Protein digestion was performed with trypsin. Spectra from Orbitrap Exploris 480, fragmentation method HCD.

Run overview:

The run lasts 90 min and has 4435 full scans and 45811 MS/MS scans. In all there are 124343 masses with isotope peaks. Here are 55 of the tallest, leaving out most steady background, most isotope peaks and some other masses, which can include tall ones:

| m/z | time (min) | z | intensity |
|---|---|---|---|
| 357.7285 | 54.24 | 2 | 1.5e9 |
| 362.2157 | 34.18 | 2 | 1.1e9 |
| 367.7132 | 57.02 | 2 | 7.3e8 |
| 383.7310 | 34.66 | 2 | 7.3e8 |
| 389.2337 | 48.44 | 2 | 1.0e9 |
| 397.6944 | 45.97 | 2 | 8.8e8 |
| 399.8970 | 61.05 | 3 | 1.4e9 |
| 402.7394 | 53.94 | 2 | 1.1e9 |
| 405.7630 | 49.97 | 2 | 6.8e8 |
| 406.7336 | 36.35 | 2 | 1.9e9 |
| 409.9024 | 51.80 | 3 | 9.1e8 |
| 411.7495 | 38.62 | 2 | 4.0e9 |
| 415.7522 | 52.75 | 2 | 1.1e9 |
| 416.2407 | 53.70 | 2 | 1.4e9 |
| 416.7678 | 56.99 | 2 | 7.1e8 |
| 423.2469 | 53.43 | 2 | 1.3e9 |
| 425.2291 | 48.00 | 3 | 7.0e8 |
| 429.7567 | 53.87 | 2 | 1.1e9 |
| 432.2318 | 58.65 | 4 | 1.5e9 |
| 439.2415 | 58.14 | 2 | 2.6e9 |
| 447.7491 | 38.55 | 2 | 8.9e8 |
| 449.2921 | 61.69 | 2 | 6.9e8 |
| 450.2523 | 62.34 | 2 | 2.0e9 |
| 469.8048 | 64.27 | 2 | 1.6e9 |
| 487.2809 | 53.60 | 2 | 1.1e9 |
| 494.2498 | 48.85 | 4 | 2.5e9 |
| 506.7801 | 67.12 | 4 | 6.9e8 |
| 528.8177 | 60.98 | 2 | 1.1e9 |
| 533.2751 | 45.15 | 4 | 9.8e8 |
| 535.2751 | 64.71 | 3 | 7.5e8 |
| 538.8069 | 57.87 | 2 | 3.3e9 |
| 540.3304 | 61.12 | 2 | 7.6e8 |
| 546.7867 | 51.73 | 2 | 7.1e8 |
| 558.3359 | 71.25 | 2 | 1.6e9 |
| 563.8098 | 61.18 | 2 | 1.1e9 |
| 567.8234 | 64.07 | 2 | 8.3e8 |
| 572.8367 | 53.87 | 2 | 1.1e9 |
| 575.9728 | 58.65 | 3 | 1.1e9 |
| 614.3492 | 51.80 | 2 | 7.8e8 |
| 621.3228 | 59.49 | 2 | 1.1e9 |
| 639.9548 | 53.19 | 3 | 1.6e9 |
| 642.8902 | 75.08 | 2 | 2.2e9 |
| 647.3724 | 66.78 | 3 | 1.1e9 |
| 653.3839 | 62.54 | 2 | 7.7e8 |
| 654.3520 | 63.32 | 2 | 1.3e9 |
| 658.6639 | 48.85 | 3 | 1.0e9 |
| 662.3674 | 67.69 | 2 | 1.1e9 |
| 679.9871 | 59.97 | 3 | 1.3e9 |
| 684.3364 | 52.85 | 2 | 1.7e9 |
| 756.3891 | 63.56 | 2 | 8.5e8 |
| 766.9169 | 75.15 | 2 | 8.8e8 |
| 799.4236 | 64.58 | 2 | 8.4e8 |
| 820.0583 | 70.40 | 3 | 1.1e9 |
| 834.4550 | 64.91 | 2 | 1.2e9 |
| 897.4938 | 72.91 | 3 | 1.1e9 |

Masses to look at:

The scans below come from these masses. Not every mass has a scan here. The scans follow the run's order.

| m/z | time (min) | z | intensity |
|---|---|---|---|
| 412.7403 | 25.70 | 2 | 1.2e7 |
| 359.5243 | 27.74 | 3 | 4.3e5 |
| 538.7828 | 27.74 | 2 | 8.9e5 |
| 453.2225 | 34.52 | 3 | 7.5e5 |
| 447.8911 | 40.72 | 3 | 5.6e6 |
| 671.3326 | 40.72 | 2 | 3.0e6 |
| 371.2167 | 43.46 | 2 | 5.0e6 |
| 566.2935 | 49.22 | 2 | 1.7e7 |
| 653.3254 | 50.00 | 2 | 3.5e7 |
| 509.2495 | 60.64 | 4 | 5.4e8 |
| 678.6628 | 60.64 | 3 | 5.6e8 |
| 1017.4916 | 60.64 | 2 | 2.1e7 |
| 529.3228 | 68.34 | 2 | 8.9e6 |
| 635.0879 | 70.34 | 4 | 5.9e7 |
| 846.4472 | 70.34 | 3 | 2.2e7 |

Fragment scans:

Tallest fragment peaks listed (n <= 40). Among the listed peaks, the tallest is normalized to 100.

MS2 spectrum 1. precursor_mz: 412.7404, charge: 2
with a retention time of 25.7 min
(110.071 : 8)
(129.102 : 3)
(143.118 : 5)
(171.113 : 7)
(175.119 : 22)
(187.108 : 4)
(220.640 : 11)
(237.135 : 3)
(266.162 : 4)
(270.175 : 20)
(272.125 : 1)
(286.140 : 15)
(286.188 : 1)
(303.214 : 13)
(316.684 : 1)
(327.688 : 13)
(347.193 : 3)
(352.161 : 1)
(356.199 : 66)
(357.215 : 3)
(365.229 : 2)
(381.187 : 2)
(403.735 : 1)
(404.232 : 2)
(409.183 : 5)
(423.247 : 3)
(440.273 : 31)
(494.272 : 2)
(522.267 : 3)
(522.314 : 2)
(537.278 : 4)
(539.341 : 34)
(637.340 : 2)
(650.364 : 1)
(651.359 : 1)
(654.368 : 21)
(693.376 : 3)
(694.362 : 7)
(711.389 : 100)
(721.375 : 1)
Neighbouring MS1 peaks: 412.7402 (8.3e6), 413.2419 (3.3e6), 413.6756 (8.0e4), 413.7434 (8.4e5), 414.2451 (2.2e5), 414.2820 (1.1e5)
Best candidate: IGDVHKR (secure, 99%)
Fragment ions: 110.07 Imm-H, 143.12 a2, 171.11 b2, 175.12 y1, 237.14 int VH, 266.16 int HK, 270.18 y4²⁺, 272.13 int GDV, 286.14 b3, 286.19 y2-NH3, 303.21 y2, 327.69 y5²⁺, 347.19 y6-H2O²⁺, 352.16 int DVH, 356.20 y6²⁺, 365.23 int VHK, 403.74 precursor-H2O²⁺, 404.23 precursor-NH3²⁺, 409.18 int GDVH, 423.25 y3-NH3, 440.27 y3, 494.27 a5, 522.27 b5, 522.31 y4-NH3, 539.34 y4, 637.34 y5-NH3, 650.36 b6, 654.37 y5, 693.38 y6-H2O, 694.36 y6-NH3, 711.39 y6

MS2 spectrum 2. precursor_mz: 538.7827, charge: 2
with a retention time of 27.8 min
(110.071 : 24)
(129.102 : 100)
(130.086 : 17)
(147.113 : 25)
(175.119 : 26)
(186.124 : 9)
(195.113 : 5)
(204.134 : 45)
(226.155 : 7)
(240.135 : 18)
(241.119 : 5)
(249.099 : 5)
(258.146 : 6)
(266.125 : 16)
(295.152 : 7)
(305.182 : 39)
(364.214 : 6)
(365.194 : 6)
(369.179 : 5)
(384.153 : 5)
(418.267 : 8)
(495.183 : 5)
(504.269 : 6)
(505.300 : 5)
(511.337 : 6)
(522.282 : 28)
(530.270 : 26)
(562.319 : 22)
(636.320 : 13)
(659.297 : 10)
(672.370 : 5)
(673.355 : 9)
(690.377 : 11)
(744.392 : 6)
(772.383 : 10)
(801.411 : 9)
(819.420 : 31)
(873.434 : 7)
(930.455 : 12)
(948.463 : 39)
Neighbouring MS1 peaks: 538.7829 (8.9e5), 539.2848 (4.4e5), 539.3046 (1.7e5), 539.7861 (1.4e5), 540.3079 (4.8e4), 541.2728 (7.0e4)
Best candidate: KEEQGSITGK (secure, 99%)
Fragment ions: 129.10 y1-H2O, 130.09 y1-NH3, 147.11 y1, 186.12 y2-H2O, 204.13 y2, 240.14 b2-H2O, 241.12 b2-NH3, 258.15 b2, 305.18 y3, 369.18 b3-H2O, 418.27 y4, 505.30 y5, 530.27 precursor-NH3²⁺, 562.32 y6, 659.30 b6, 672.37 y7-H2O, 673.36 y7-NH3, 690.38 y7, 744.39 a7, 772.38 b7, 801.41 y8-H2O, 819.42 y8, 873.43 b8, 930.46 b9, 948.46 y9

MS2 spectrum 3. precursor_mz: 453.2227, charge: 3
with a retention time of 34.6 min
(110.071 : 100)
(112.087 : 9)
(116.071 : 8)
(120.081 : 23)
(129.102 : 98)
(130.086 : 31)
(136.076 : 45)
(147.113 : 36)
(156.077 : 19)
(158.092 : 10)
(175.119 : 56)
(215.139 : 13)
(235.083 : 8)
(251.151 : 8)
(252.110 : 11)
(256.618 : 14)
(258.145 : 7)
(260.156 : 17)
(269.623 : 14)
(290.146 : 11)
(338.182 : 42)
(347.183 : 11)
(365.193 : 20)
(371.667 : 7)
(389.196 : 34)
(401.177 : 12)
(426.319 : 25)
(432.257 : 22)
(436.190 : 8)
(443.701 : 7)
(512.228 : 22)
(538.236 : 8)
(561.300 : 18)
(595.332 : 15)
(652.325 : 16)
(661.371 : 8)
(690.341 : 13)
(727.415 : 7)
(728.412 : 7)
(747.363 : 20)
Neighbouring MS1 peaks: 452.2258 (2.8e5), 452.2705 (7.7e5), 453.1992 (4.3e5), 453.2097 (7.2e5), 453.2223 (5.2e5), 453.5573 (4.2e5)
Best candidate: HVQM(+15.99)VGEEGTVR (secure, 99%)
Fragment ions: 110.07 Imm-H, 112.09 Imm-R-NH3, 158.09 y1-NH3, 175.12 y1, 256.62 b4²⁺, 258.15 int GTV, 347.18 b3-H2O, 365.19 b3, 432.26 y4, 512.23 b4, 561.30 y5, 690.34 y6, 747.36 y7

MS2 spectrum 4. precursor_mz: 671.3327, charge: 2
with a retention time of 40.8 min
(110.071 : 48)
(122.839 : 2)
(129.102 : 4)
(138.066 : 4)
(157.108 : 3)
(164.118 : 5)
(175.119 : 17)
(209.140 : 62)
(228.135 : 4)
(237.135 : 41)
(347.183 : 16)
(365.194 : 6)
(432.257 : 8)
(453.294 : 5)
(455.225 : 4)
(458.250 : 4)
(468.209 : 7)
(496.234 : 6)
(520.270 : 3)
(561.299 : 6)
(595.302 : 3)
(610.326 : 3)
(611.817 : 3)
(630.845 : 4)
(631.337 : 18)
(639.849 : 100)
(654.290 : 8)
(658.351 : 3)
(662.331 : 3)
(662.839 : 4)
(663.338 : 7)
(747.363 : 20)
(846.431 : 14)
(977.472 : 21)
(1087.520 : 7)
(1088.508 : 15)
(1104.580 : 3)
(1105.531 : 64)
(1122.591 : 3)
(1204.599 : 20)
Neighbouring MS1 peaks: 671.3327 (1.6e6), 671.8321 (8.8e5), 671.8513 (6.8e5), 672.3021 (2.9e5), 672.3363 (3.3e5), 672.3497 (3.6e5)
Compared with scan 3, this peptide measures about 16.00 Da lighter. Shared peaks include scan 3's b3, y1, y4, y5 and y7. Shifted by that mass: that scan's b4 to 496.23.
Best candidate: HVQMVGEEGTVR (secure, 99%)
Fragment ions: 110.07 Imm-H, 157.11 y1-H2O, 175.12 y1, 209.14 a2, 228.14 int VQ, 237.14 b2, 347.18 b3-H2O, 365.19 b3, 432.26 y4, 496.23 b4, 561.30 y5, 595.30 b5, 662.33 precursor-H2O²⁺, 747.36 y7, 846.43 y8, 977.47 y9, 1087.52 y10-H2O, 1088.51 y10-NH3, 1105.53 y10, 1204.60 y11

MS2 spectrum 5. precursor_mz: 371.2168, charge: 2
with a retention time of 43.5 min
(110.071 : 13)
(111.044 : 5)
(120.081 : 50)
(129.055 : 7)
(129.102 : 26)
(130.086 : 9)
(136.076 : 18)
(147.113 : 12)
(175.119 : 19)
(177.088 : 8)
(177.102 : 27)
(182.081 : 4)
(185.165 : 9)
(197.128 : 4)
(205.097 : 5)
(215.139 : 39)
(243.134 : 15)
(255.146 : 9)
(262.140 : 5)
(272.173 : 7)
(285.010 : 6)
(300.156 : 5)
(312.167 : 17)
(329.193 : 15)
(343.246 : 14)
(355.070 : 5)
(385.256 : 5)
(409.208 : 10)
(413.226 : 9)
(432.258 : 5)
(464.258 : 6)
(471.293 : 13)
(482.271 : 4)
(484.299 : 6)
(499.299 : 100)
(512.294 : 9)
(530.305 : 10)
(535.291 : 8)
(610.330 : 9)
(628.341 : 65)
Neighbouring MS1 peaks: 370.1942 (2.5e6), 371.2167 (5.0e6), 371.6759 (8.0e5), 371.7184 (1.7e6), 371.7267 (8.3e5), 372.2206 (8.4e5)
Best candidate: IEGIGPR (secure, 99%)
Fragment ions: 175.12 y1, 215.14 a2, 243.13 b2, 255.15 y2-NH3, 272.17 y2, 300.16 b3, 312.17 y3-NH3, 329.19 y3, 482.27 y5-NH3, 499.30 y5, 610.33 y6-H2O, 628.34 y6

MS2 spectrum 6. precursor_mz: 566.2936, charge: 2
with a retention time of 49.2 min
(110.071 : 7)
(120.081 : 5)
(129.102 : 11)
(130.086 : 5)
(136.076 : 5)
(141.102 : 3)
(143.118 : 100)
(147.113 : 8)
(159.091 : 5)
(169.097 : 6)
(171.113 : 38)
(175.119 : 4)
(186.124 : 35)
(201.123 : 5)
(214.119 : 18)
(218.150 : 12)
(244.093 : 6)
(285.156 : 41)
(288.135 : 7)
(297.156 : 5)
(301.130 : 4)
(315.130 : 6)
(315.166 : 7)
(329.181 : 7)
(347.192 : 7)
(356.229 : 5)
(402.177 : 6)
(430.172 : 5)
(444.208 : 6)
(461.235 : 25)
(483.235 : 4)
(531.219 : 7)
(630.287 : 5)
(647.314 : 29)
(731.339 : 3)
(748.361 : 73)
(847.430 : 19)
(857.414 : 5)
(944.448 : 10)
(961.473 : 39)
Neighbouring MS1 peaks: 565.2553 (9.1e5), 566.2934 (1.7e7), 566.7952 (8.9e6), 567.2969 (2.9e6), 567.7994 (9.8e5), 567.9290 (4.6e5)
Best candidate: AVNVTWNEAK (secure, 99%)
Fragment ions: 129.10 y1-H2O, 130.09 y1-NH3, 143.12 a2, 147.11 y1, 159.09 Imm-W, 171.11 b2, 186.12 int VN-CO, 201.12 y2-NH3, 214.12 int VN, 218.15 y2, 244.09 int NE, 285.16 b3, 288.14 int TW, 297.16 int NVT-H2O, 301.13 int WN, 315.13 int NEA, 315.17 int NVT, 329.18 y3-H2O, 347.19 y3, 402.18 int TWN, 430.17 int WNE, 444.21 y4-NH3, 461.24 y4, 531.22 int TWNE, 630.29 y5-NH3, 647.31 y5, 731.34 y6-NH3, 748.36 y6, 847.43 y7, 944.45 y8-NH3, 961.47 y8

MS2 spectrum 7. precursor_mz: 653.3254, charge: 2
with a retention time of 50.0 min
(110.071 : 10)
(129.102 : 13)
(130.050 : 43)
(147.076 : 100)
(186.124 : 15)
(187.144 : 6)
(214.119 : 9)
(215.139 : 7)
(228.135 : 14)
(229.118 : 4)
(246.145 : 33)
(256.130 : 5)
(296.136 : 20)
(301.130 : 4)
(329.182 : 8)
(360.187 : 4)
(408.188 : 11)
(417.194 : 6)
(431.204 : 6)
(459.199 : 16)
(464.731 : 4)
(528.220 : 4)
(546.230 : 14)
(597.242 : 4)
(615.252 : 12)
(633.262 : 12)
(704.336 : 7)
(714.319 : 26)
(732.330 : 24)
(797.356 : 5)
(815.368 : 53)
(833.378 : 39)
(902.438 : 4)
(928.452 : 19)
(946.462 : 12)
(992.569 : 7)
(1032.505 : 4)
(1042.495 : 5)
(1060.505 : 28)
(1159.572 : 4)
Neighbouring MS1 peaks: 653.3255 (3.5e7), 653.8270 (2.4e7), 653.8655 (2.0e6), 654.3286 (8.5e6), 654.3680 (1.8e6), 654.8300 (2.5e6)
Best candidate: TGHYSSVTINVQ (secure, 99%)
Fragment ions: 110.07 Imm-H, 130.05 y1-NH3, 147.08 y1, 186.12 int NV-CO, 187.14 int TI-CO, 214.12 int NV, 215.14 int TI, 228.14 y2-H2O, 229.12 y2-NH3, 246.15 y2, 296.14 b3, 301.13 int HY, 329.18 int TIN, 360.19 y3, 408.19 b8-H2O²⁺, 417.19 b8²⁺, 431.20 a4, 459.20 b4, 464.73 b9-H2O²⁺, 528.22 b5-H2O, 546.23 b5, 615.25 b6-H2O, 633.26 b6, 704.34 a7, 714.32 b7-H2O, 732.33 b7, 815.37 b8-H2O, 833.38 b8, 928.45 b9-H2O, 946.46 b9, 1032.51 a10, 1042.50 b10-H2O, 1060.51 b10, 1159.57 b11

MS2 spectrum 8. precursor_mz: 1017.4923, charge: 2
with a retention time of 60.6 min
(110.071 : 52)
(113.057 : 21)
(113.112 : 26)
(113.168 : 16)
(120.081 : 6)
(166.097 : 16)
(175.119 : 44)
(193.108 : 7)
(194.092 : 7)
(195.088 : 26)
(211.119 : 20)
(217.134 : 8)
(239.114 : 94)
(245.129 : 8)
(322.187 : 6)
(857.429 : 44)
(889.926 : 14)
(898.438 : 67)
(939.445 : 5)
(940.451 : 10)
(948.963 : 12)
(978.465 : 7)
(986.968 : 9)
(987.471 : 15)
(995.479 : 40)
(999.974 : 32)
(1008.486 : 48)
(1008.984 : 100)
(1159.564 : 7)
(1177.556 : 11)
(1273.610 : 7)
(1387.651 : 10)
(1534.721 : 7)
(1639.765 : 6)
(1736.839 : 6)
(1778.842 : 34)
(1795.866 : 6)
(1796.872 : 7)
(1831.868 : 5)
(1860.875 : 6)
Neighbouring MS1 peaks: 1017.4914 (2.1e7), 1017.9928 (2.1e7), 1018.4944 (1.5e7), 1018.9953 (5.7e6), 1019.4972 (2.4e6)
Best candidate: HTPFFNNYRPQFYFR (probable, 90%)
Fragment ions: 110.07 Imm-H, 120.08 Imm-F, 175.12 y1, 211.12 a2, 217.13 int PF-CO, 239.11 b2, 245.13 int PF, 322.19 y2, 857.43 y6, 889.93 y13-NH3²⁺, 898.44 y13²⁺, 940.45 y14-NH3²⁺, 948.96 y14²⁺, 1008.49 precursor-H2O²⁺, 1008.98 precursor-NH3²⁺, 1177.56 b9, 1273.61 y9-NH3, 1387.65 y10-NH3, 1534.72 y11-NH3, 1778.84 y13-NH3, 1795.87 y13, 1796.87 y13 M+1

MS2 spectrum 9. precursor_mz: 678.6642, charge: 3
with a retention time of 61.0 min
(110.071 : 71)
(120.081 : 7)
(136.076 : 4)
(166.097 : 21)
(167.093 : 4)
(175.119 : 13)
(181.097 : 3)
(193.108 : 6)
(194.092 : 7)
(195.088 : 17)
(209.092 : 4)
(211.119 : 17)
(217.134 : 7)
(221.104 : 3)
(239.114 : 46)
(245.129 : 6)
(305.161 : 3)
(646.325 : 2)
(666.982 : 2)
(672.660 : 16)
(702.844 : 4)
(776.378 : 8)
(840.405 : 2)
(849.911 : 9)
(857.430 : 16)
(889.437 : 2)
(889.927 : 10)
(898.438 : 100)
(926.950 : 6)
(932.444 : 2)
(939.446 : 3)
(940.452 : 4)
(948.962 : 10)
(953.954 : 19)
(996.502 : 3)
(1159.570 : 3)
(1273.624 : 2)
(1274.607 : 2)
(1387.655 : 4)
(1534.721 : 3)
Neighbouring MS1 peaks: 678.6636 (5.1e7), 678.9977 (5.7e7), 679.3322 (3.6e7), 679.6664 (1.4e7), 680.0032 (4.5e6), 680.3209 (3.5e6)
The same neutral mass as scan 8, at another charge and at about the same time. The peaks in common include that scan's b2, y1, y6, y13²⁺ and y14²⁺.
Best candidate: HTPFFNNYRPQFYFR (secure, 99%)
Fragment ions: 110.07 Imm-H, 120.08 Imm-F, 136.08 Imm-Y, 175.12 y1, 211.12 a2, 217.13 int PF-CO, 221.10 b2-H2O, 239.11 b2, 245.13 int PF, 305.16 y2-NH3, 672.66 precursor-H2O³⁺, 702.84 y10²⁺, 776.38 y11²⁺, 840.41 y6-NH3, 849.91 y12²⁺, 857.43 y6, 889.93 y13-NH3²⁺, 898.44 y13²⁺, 940.45 y14-NH3²⁺, 948.96 y14²⁺, 996.50 y7-NH3, 1159.57 y8-NH3, 1274.61 b10, 1387.66 y10-NH3, 1534.72 y11-NH3

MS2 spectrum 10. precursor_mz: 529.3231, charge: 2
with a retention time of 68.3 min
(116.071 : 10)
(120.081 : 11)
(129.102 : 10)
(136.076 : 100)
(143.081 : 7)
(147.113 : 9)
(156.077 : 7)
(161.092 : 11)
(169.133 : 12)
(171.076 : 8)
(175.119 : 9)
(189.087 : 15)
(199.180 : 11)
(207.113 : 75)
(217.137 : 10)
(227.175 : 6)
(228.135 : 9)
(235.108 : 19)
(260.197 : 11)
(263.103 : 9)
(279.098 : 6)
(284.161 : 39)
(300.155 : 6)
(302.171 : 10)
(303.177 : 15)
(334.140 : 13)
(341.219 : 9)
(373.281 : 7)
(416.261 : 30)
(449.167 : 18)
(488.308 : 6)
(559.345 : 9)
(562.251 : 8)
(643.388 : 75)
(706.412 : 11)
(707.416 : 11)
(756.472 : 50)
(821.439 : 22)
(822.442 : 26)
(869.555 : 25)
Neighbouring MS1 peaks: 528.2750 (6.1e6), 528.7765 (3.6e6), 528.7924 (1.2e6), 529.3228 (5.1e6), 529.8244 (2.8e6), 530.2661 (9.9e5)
Best candidate: STLLNILAGR (secure, 99%)
Fragment ions: 161.09 a2, 171.08 b2-H2O, 175.12 y1, 189.09 b2, 284.16 b3-H2O, 302.17 b3, 303.18 y3, 341.22 int LLN, 416.26 y4, 643.39 y6, 756.47 y7, 869.56 y8
Further peaks fit a co-eluting peptide: AYDFADLLK/2 at m/z 528.28, with 147.11 y1, 235.11 b2, 260.20 y2, 373.28 y3, 488.31 y4, 559.35 y5, 706.41 y6, 821.44 y7

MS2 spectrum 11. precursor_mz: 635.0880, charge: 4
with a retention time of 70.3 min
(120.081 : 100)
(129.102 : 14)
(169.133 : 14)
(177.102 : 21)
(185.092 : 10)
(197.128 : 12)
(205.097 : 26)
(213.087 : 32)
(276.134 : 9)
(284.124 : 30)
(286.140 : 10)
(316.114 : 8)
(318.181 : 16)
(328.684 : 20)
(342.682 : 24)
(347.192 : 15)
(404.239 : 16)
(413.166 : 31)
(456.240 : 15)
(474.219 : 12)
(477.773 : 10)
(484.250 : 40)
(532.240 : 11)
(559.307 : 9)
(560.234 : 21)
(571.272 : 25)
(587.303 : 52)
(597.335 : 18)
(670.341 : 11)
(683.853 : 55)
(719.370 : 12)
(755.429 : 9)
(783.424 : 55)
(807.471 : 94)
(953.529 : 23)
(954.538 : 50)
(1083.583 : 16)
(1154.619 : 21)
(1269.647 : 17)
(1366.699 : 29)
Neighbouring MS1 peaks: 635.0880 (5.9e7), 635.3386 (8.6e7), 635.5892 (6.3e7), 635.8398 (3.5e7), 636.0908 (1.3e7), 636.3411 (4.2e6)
Best candidate: TKEDIPVLGFAPDAEFPLIHAEK (secure, 99%)
Fragment ions: 120.08 Imm-F, 129.10 y1-H2O, 169.13 int PV-CO, 177.10 int GF-CO, 185.09 int PD-CO, 197.13 int PV, 205.10 int GF, 213.09 int PD, 276.13 int GFA, 284.12 int APD, 316.11 int DAE, 318.18 int LGF, 342.68 b6²⁺, 347.19 y3, 404.24 y7²⁺, 413.17 int PDAE, 456.24 y12³⁺, 474.22 b4, 477.77 y8²⁺, 484.25 y4, 559.31 a5, 560.23 int PDAEF, 587.30 b5, 597.34 y5, 683.85 y12²⁺, 719.37 y13²⁺, 755.43 a7, 783.42 b7, 807.47 y7, 953.53 b9, 954.54 y8, 1083.58 y9, 1154.62 y10, 1269.65 y11, 1366.70 y12

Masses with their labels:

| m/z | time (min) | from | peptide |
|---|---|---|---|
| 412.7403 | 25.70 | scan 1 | IGDVHKR |
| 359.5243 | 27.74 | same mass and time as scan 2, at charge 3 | KEEQGSITGK |
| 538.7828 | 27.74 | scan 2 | KEEQGSITGK |
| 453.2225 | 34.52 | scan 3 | HVQM(+15.99)VGEEGTVR |
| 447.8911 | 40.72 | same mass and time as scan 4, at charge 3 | HVQMVGEEGTVR |
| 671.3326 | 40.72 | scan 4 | HVQMVGEEGTVR |
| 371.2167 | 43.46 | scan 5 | IEGIGPR |
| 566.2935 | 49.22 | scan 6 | AVNVTWNEAK |
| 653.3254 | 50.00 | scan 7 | TGHYSSVTINVQ |
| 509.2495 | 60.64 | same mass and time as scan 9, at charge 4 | HTPFFNNYRPQFYFR |
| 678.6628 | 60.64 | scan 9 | HTPFFNNYRPQFYFR |
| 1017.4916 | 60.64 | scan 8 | HTPFFNNYRPQFYFR |
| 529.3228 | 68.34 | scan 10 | STLLNILAGR |
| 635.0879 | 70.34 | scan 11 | TKEDIPVLGFAPDAEFPLIHAEK |
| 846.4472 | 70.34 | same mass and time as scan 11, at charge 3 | TKEDIPVLGFAPDAEFPLIHAEK |